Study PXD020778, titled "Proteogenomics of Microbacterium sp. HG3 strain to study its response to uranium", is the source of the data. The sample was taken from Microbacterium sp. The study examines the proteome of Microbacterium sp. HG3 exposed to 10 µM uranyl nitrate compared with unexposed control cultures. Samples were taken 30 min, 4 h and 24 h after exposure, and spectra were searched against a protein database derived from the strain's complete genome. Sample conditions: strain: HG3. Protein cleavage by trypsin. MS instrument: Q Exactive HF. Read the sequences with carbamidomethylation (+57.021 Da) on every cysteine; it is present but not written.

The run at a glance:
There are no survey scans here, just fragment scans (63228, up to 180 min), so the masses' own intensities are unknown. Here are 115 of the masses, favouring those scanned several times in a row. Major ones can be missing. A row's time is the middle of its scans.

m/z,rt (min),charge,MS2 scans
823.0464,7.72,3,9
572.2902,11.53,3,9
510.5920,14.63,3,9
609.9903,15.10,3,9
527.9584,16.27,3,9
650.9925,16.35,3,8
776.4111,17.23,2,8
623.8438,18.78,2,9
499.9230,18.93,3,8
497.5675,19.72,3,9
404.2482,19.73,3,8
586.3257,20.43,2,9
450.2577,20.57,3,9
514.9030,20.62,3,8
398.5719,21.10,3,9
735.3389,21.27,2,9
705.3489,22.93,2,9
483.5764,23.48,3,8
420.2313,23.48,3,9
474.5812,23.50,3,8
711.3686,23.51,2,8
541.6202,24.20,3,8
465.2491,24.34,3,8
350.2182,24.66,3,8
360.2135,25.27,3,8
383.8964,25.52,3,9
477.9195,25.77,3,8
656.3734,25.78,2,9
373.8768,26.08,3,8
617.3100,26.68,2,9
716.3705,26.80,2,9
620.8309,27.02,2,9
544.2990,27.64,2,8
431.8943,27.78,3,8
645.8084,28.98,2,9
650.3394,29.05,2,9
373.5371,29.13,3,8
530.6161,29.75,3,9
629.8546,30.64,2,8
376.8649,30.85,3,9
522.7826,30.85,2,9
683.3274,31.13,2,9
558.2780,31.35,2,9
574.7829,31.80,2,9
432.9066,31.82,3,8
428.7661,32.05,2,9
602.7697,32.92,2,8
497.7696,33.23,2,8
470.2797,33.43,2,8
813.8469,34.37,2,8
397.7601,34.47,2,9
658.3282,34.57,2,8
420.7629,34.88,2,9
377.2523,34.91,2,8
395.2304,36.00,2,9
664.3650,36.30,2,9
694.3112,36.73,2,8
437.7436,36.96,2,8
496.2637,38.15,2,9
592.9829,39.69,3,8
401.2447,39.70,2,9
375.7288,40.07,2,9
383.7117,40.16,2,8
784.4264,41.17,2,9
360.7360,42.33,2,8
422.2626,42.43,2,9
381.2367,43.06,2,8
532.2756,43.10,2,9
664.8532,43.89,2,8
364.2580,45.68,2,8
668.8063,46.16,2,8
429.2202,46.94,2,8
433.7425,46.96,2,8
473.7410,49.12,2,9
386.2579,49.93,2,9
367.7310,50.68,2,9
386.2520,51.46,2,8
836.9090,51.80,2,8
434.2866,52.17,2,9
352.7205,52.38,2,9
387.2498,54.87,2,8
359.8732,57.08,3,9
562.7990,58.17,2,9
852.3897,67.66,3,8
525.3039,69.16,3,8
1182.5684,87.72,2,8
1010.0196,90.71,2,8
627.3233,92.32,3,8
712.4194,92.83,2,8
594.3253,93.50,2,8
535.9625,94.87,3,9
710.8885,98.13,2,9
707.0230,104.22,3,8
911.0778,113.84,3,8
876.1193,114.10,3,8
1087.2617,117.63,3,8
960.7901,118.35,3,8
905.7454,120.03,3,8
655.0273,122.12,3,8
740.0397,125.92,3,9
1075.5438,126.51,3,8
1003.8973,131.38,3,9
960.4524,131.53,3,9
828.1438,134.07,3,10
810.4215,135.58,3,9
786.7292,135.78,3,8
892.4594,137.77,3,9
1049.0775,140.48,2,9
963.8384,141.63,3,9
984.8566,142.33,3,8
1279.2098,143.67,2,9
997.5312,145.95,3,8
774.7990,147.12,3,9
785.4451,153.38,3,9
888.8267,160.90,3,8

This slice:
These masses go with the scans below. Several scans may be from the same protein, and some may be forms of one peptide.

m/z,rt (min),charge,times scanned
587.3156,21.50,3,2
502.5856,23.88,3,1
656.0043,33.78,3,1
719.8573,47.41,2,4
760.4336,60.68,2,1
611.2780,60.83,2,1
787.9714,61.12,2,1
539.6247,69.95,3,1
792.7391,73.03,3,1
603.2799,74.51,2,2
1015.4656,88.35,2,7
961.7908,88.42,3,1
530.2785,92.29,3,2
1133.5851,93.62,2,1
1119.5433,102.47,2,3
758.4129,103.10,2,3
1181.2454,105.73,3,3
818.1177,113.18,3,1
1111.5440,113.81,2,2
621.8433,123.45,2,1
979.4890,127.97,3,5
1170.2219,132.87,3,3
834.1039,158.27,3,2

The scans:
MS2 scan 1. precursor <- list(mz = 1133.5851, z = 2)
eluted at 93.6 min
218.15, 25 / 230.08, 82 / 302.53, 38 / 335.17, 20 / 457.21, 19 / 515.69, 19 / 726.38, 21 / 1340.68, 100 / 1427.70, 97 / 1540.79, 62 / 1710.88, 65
Fragment matches: y2 +AK (218.15); y11 (1340.68); y12 +S (1427.70); y13 +L (1540.79); b2 +DN (230.08); b5 +IGG (457.21); b8 +VGL (726.38)
Possible peptides: {"DNIGGVGLLSPELTKEFYDAK": 0.90}

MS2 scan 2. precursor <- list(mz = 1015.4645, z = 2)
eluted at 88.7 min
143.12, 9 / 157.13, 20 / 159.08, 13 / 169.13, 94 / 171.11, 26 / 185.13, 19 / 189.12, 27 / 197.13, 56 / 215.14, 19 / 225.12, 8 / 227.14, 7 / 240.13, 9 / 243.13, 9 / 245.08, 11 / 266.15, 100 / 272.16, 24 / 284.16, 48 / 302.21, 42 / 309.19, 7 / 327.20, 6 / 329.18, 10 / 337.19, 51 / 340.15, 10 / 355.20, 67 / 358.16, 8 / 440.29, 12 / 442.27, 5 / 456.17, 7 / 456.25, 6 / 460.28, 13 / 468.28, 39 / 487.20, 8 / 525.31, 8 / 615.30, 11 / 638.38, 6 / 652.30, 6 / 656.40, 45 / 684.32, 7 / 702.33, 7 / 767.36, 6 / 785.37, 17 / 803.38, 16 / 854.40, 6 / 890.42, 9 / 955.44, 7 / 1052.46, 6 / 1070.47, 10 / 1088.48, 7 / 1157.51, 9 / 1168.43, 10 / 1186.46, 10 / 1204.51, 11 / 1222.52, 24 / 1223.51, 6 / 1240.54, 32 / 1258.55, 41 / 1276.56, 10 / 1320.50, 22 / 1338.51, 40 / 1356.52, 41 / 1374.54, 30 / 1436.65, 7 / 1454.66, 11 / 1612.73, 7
Fragment matches: -
Possible peptides: unidentified

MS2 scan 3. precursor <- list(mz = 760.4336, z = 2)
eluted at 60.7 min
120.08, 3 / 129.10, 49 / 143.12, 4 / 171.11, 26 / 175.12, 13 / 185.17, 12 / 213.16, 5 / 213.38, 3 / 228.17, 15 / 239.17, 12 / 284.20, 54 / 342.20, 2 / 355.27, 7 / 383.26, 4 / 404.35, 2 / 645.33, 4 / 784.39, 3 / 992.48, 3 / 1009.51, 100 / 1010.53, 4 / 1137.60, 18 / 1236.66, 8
Fragment matches: y1 +R (175.12); y6 (784.39); y8 +PQ (1009.51); y9 +K (1137.60); y10 +V (1236.66); b2 +VA (171.11); b3 +L (284.20); b4 +V (383.26); y8-NH3 (992.48); a2 (143.12); a4 (355.27); internal LV-CO (185.17); internal LV (213.16); internal VK (228.17); F immonium (120.08)
Possible peptides: {"VALVKPQVSFFER": 0.95}

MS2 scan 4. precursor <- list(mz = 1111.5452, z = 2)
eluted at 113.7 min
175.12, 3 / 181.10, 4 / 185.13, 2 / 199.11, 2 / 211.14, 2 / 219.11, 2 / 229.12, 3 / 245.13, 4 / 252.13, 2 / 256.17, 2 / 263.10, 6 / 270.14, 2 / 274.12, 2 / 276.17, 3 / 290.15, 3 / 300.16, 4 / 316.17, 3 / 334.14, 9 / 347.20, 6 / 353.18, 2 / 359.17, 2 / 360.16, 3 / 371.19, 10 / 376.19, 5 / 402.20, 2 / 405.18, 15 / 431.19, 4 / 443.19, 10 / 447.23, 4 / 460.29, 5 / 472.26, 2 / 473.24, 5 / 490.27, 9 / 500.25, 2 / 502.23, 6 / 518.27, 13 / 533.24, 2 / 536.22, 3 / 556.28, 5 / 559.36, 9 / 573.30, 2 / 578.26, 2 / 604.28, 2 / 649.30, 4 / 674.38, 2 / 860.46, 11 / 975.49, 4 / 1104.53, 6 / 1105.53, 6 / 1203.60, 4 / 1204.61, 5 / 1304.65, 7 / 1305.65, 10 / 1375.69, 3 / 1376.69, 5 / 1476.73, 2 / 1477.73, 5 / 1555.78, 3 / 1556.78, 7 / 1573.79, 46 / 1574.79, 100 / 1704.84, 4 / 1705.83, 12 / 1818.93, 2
Fragment matches: y1 +R (175.12); y2 +T (276.17); y3 +A (347.20); y4 +I (460.29); y5 +V (559.36); y6 +D (674.38); y7 +W (860.46); y8 +D (975.49); y9 +E (1104.53); y10 +V (1203.60); y11 +T (1304.65); y12 +A (1375.69); y13 +T (1476.73); y14 +P (1573.79); y15 +M (1704.84); b3 +AAF (290.15); b4 +D (405.18); b5 +L (518.27); b6 +M (649.30); y14-H2O (1555.78); y14-NH3 (1556.78); b5-H2O (500.25); a5 (490.27); internal PTA-H2O (252.13); internal PTA (270.14); internal AFD (334.14); internal DLM (360.16); internal PTAT (371.19); internal FDL (376.19); internal AFDL (447.23); y9 isotope (1105.53); y10 isotope (1204.61); y11 isotope (1305.65); y12 isotope (1376.69)
Possible peptides: {"AAFDLMPTATVEDWDVIATR": 0.99}

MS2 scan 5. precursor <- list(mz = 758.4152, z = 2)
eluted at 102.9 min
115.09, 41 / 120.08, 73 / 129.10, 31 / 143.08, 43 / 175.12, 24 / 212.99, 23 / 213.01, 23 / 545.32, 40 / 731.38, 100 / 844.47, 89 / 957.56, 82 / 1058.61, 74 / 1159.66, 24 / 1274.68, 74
Fragment matches: y1 +R (175.12); y4 +WIA (545.32); y6 +AD (731.38); y7 +L (844.47); y8 +L (957.56); y9 +T (1058.61); y10 +T (1159.66); y11 +D (1274.68); b2 +AA (143.08); a2 (115.09)
Possible peptides: {"AAVDTTLLADWIAR": 0.99}

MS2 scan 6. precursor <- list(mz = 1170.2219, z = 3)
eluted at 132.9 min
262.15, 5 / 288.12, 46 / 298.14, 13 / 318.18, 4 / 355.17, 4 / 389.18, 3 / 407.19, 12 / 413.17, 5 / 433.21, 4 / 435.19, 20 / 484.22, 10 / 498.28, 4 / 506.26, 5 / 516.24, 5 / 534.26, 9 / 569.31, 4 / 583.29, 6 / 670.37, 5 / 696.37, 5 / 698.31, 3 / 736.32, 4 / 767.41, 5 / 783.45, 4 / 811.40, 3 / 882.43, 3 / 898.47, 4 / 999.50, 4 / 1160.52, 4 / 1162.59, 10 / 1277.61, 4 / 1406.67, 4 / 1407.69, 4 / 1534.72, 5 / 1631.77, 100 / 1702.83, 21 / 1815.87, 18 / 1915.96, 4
Fragment matches: -
Possible peptides: not identified

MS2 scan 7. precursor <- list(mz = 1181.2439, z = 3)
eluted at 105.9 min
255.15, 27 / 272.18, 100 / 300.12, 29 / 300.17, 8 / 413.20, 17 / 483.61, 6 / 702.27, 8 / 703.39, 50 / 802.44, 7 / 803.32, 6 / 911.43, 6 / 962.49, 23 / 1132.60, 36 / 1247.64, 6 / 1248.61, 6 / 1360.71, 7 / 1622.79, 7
Fragment matches: y7 (703.39); y9 +CV (962.49); y11 +GI (1132.60); y13 +LD (1360.71); b2 +WI (300.17); a2 (272.18); internal PSD (300.12); internal IPSD (413.20)
Possible peptides: {"WIPSDLCETPEGAREQLAQLDGICVPGGFGIR": 0.60}

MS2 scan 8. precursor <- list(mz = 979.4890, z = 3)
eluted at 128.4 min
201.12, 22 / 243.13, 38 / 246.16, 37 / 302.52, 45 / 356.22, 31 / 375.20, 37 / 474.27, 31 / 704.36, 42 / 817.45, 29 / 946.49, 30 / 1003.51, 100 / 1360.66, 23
Fragment matches: y2 +AR (246.16); y3 +E (375.20); y4 +V (474.27); y6 +TE (704.36); y7 +L (817.45); y8 +E (946.49); y9 +G (1003.51); y12 +EDL (1360.66); b2 +IE (243.13); b3 +L (356.22); internal SL (201.12)
Possible peptides: {"IELAASSLDAQFESLEDLGELTEVEAR via the M+1 peak": 0.90}
Protein: PspA/IM30 family protein (NMQ05_11045, A0ACD4B208, Microbacterium maritypicum)

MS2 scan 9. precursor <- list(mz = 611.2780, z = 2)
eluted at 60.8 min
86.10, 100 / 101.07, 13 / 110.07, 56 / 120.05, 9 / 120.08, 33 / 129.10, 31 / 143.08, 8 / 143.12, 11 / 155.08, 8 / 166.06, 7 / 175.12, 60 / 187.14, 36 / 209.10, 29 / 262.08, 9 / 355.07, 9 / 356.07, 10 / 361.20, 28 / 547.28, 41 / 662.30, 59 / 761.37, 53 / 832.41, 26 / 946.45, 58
Fragment matches: y1 +R (175.12); y2 +W (361.20); y3 +W (547.28); y4 +D (662.30); y5 +V (761.37); y6 +A (832.41); y7 +N (946.45); a2 (101.07); internal M(ox)N (262.08)
Possible peptides: {"GAM(ox)NAVDWWR": 0.99}
Protein: Methionyl-tRNA formyltransferase (fmt, A0AAD3X869, Microbacterium maritypicum)

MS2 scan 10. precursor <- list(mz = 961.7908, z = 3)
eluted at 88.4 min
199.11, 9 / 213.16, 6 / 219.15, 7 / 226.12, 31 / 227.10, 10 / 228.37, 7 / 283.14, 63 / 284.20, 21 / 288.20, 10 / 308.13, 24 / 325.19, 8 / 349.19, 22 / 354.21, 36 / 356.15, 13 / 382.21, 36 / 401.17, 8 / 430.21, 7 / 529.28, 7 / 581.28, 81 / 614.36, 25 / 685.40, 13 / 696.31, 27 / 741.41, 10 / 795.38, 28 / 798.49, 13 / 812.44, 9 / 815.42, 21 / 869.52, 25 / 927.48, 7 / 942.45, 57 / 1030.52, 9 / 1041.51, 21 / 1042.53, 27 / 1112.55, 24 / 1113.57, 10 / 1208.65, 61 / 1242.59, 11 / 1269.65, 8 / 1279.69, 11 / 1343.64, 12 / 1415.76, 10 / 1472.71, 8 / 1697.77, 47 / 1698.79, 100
Fragment matches: -
Possible peptides: unknown
Some peaks fit a peptide that may have been co-isolated: GPQVFSGYYGKPEETEAVFVDGWYR, charge 3, m/z 961.12; its peaks: b3 (283.14); b4 (382.21); y4 (581.28); y5 (696.31); y6 (795.38); y7 (942.45); y9 (1112.55)

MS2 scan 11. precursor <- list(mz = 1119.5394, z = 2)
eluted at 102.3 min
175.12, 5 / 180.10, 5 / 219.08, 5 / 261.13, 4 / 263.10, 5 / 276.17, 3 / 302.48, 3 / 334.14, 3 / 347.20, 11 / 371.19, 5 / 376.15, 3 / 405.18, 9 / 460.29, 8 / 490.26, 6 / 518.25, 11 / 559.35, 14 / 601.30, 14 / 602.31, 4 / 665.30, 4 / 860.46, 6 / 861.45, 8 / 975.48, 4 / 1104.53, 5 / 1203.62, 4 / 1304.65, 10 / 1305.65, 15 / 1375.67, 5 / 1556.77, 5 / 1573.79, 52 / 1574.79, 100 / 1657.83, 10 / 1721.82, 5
Compared with scan 4, this peptide measures about 15.99 Da heavier. The peaks in common include scan 4's y5, y7, y8, y9, y10, y11, y12 and y14. Moved by the same mass: scan 4's b6 to 665.30.
Fragment matches: y1 +R (175.12); y2 +T (276.17); y3 +A (347.20); y4 +I (460.29); y5 +V (559.35); y7 +WD (860.46); y8 +D (975.48); y9 +E (1104.53); y10 +V (1203.62); y10(2+) (602.31); y11 +T (1304.65); y12 +A (1375.67); y14 +PT (1573.79); b4 (405.18); b5 +L (518.25); b6 +M(ox) (665.30); y14-NH3 (1556.77); b6-CH4SO (601.30); a5 (490.26); internal LM(ox) (261.13); internal FD (263.10); internal AFD (334.14); internal PTAT (371.19); y11 isotope (1305.65)
Possible peptides: {"AAFDLM(ox)PTATVEDWDVIATR": 0.99}

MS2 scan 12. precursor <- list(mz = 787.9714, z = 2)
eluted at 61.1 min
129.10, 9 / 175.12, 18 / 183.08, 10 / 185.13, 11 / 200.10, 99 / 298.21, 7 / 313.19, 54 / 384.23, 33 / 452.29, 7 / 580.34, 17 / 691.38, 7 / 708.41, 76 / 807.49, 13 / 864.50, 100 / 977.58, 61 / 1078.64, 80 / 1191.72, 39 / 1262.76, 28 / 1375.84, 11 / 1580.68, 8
Fragment matches: y1 +R (175.12); y6 (708.41); y7 +V (807.49); y8 +G (864.50); y9 +L (977.58); y10 +T (1078.64); y11 +L (1191.72); y12 +A (1262.76); y13 +L (1375.84); b2 +AQ (200.10); b3 +L (313.19); b4 +A (384.23); y6-NH3 (691.38); b2-NH3 (183.08); b6-H2O (580.34); internal LA (185.13); internal LAL (298.21)
Possible peptides: {"AQLALTLGVPVHTVR": 0.99}

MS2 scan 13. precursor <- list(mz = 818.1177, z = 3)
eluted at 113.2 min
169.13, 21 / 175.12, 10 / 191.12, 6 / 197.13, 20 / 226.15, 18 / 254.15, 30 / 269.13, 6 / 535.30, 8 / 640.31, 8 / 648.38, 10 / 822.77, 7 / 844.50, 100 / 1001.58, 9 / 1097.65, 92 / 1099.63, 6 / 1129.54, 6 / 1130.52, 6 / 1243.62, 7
Fragment matches: y1 +R (175.12); y5 (535.30); y6 +I (648.38); y8 +PV (844.50); y11 +PGV (1097.65); a2 (191.12); internal VP-CO (169.13); internal VP (197.13); internal PGV (254.15)
Possible peptides: {"FAPGNTAAQVDGLLPGVPVIGFVGR": 0.90}

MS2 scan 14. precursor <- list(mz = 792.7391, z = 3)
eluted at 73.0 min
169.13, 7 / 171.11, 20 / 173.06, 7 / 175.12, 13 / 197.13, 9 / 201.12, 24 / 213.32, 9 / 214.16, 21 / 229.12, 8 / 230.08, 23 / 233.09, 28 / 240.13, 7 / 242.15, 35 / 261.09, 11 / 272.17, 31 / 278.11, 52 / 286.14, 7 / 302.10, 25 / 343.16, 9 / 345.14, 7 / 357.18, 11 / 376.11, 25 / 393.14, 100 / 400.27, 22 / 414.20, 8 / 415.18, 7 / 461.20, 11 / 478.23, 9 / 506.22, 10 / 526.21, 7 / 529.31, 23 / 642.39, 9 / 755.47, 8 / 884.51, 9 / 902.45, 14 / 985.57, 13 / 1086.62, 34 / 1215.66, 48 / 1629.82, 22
Fragment matches: y1 +R (175.12); y2 +P (272.17); y3 +K (400.27); y4 +E (529.31); y5 +I (642.39); y6 +L (755.47); y7 +E (884.51); y8 +T (985.57); y9 +T (1086.62); y10 +E (1215.66); y14 (1629.82); b2 +YN (278.11); b3 +D (393.14); b4 +I (506.22); b2-NH3 (261.09); b3-NH3 (376.11); a4 (478.23); internal IG (171.11); internal GD (173.06); internal DI-CO (201.12); internal IQ-CO (214.16); internal DI (229.12); internal ND (230.08); internal IQ (242.15); internal IGD (286.14); internal GDE (302.10); internal NDI (343.16); internal DIQ (357.18); internal IGDE (415.18)
Possible peptides: {"YNDIQIGDEIETTELIEKPR": 0.99}

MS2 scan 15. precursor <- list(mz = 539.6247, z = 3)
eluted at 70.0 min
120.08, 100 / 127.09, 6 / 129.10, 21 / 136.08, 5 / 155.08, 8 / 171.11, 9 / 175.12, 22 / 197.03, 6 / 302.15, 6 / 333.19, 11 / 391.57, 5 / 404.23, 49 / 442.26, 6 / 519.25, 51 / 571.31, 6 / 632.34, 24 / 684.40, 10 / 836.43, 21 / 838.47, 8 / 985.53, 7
Fragment matches: y1 +R (175.12); y3 +GT (333.19); y4 +A (404.23); y5 +D (519.25); y6 +L (632.34); y8 +GF (836.43); b4 (442.26); b5 +E (571.31); b6 +I (684.40); b8 +PG (838.47); b9 +F (985.53); internal PG-CO (127.09); internal PG (155.08); internal PGF (302.15); F immonium (120.08)
Possible peptides: {"AEKIEIPGFLDAGTR": 0.99}
Protein: ABC transporter ATP-binding protein (F6W70_04560, A0AAD3ZZP2, Microbacterium maritypicum)

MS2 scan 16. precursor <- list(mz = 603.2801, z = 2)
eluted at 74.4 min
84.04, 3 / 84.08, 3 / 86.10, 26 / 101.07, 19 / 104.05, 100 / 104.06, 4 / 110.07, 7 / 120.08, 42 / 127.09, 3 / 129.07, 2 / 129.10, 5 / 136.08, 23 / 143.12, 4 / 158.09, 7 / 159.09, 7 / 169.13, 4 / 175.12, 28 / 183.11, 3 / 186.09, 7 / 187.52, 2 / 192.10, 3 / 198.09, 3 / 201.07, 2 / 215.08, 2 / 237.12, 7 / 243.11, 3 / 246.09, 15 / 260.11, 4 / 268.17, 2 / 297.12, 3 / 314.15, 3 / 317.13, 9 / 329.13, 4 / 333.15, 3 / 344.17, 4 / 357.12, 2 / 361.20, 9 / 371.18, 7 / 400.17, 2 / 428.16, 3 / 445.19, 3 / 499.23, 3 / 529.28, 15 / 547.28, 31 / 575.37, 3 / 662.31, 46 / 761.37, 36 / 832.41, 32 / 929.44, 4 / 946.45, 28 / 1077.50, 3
Against scan 9, the neutral mass is about 16.00 Da lighter. The peaks in common include scan 9's y1, y2, y3, y4, y5, y6 and y7.
Fragment matches: y1 +R (175.12); y2 +W (361.20); y3 +W (547.28); y4 +D (662.31); y5 +V (761.37); y6 +A (832.41); y7 +N (946.45); y8 +M (1077.50); b2 +GA (129.07); b3 +M (260.11); b5 +NA (445.19); y1-NH3 (158.09); y2-NH3 (344.17); y7-NH3 (929.44); b4-NH3 (357.12); b5-NH3 (428.16); a2 (101.07); internal NA (186.09); internal MN (246.09); internal AMN (317.13); M immonium (104.05); W immonium (159.09)
Possible peptides: {"GAMNAVDWWR": 0.99}
Protein: Methionyl-tRNA formyltransferase (fmt, A0AAD3X869, Microbacterium maritypicum)

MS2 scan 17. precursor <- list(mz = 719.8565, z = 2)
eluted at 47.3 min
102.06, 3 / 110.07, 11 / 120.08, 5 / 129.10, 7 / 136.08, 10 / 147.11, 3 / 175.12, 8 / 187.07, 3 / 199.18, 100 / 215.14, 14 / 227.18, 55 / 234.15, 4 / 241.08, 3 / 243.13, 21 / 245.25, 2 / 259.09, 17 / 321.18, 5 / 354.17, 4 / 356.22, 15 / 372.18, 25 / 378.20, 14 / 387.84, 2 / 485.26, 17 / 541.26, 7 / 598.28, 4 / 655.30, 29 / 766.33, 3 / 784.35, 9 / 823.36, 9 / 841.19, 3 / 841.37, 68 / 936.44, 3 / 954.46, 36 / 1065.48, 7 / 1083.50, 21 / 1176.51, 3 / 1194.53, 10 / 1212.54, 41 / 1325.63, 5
Fragment matches: y1 +K (147.11); y2 +S (234.15); y3 +S (321.18); y4 +G (378.20); y5 +Y (541.26); y7 +GG (655.30); y8 +E (784.35); y9 +G (841.37); y10 +L (954.46); y11 +E (1083.50); y12 +E (1212.54); y13 +L (1325.63); b2 +IL (227.18); b3 +E (356.22); b4 +E (485.26); y1-H2O (129.10); y8-H2O (766.33); y9-H2O (823.36); y10-H2O (936.44); y11-H2O (1065.48); y12-H2O (1194.53); a2 (199.18); internal GE (187.07); internal LE-CO (215.14); internal EE-H2O (241.08); internal LE (243.13); internal EE (259.09); internal LEE-H2O (354.17); internal LEE (372.18); E immonium (102.06); Y immonium (136.08)
Possible peptides: {"ILEELGEGGYGSSK": 0.99}

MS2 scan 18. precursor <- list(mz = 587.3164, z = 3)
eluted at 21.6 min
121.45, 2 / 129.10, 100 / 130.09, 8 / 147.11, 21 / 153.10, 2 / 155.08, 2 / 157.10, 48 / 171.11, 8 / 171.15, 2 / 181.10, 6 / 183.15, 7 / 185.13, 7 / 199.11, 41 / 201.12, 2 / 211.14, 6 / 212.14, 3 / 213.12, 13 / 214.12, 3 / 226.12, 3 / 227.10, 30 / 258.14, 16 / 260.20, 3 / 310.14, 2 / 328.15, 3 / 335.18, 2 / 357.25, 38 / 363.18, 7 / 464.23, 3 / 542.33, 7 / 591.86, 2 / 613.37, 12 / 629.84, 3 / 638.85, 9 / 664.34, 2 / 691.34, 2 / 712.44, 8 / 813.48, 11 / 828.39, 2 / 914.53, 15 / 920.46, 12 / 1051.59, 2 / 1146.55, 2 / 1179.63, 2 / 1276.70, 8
Fragment matches: y1 +K (147.11); y2 +L (260.20); y3 +P (357.25); y5 +GQ (542.33); y6 +A (613.37); y7 +V (712.44); y8 +T (813.48); y9 +T (914.53); y10 +H (1051.59); y13 +PGA (1276.70); y13(2+) (638.85); b2 +GV (157.10); b3 +T (258.14); y1-NH3 (130.09); y13-H2O(2+) (629.84); b8-H2O (691.34); a2 (129.10); internal PG (155.08); internal VA (171.11); internal TP-H2O (181.10); internal PL-CO (183.15); internal TP (199.11); internal VT (201.12); internal PL (211.14); internal QP (226.12); internal PE (227.10); internal TPE-H2O (310.14); internal TPE (328.15); internal PGAH (363.18); internal PGAHT (464.23)
Possible peptides: {"GVTPEPGAHTTVAGQPLK": 0.99}
Protein: Methionyl-tRNA formyltransferase (fmt, A0AAD3X869, Microbacterium maritypicum)

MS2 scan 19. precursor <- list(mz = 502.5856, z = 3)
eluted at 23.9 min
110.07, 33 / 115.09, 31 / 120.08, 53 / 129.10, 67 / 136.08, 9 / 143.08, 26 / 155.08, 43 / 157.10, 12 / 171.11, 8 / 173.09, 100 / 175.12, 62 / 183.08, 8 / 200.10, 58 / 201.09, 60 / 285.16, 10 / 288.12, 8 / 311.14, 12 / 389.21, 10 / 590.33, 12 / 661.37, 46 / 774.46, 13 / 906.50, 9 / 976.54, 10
Fragment matches: -
Possible peptides: no reliable match

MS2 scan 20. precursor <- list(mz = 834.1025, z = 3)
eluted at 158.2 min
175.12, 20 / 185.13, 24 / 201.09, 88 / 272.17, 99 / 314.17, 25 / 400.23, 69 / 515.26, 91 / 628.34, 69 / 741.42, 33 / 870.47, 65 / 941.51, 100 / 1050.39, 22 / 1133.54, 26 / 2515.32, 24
Fragment matches: y1 +R (175.12); y2 +P (272.17); y3 +Q (400.23); y4 +D (515.26); y5 +L (628.34); y6 +I (741.42); y7 +E (870.47); y8 +A (941.51); b12 (1133.54); internal LA (185.13); internal EA (201.09); internal LAE (314.17)
Possible peptides: {"LGFSELSEAAAGLAELAEILDQPR": 0.90}

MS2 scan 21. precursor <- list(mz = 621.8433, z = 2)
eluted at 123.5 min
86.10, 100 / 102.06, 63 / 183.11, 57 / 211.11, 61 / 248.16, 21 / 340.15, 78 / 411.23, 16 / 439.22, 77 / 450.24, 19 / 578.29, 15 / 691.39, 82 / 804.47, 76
Fragment matches: y2 +TK (248.16); y4 +AM (450.24); y5 +Q (578.29); y6 +L (691.39); y7 +I (804.47); b2 +(pyro)-QV (211.11); b3 +E (340.15); b4 +V (439.22); a2 (183.11); a4 (411.23); L/I immonium (86.10); E immonium (102.06)
Possible peptides: {"(pyro)-QVEVILQAMTK": 0.99}

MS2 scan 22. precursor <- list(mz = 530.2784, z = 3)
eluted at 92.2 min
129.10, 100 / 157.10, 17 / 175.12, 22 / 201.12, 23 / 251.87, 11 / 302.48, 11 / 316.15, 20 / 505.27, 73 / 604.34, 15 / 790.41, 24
Fragment matches: y1 +R (175.12); y5 (505.27); y6 +V (604.34); y8 +AD (790.41); b2 +GV (157.10); a2 (129.10); internal IS (201.12); internal DIS (316.15)
Possible peptides: {"GVDISDLVADVGTTAR": 0.90}

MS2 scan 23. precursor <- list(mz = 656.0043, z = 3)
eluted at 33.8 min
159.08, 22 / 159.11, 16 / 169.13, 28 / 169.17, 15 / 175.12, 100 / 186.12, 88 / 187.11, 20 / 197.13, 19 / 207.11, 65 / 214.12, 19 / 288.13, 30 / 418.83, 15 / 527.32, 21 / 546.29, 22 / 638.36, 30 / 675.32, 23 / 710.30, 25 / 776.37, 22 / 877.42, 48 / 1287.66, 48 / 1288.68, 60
Fragment matches: y1 +R (175.12); y4 +HFS (546.29); y5 +E (675.32); y6 +T (776.37); y7 +T (877.42); y11 (1287.66); b2 +AS (159.08); b3-H2O (288.13); internal PV-CO (169.13); internal GK (186.12); internal PV (197.13)
Possible peptides: {"ASFSTGKPVTLTTEHFSR": 0.90}

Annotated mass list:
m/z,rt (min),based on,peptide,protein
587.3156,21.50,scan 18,GVTPEPGAHTTVAGQPLK,fmt
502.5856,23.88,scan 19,no label,-
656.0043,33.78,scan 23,ASFSTGKPVTLTTEHFSR,-
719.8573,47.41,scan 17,ILEELGEGGYGSSK,-
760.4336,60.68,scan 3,VALVKPQVSFFER,-
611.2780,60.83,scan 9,GAM(ox)NAVDWWR,fmt
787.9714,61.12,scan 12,AQLALTLGVPVHTVR,-
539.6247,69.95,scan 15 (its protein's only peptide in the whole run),AEKIEIPGFLDAGTR,ABC transporter ATP-binding protein (A0AAD3ZZP2) (rests on one peptide)
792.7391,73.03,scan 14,YNDIQIGDEIETTELIEKPR,-
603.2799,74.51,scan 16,GAMNAVDWWR,fmt
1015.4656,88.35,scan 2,no label,-
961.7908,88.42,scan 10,no label,-
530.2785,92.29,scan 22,GVDISDLVADVGTTAR,-
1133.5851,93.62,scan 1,DNIGGVGLLSPELTKEFYDAK,-
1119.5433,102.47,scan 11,AAFDLM(ox)PTATVEDWDVIATR,-
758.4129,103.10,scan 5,AAVDTTLLADWIAR,-
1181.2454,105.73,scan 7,WIPSDLCETPEGAREQLAQLDGICVPGGFGIR (uncertain),-
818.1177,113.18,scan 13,FAPGNTAAQVDGLLPGVPVIGFVGR,-
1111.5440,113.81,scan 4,AAFDLMPTATVEDWDVIATR,-
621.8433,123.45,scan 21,(pyro)-QVEVILQAMTK,-
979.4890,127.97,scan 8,IELAASSLDAQFESLEDLGELTEVEAR via the M+1 peak,PspA/IM30 family protein (A0ACD4B208)
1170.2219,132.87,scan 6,no label,-
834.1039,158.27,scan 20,LGFSELSEAAAGLAELAEILDQPR,-

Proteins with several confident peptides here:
- Scans 9, 16 and 18: 2 peptides of Methionyl-tRNA formyltransferase (fmt, A0AAD3X869, Microbacterium maritypicum). These scans cover residues 223-240 and 285-294 of its 306 residues.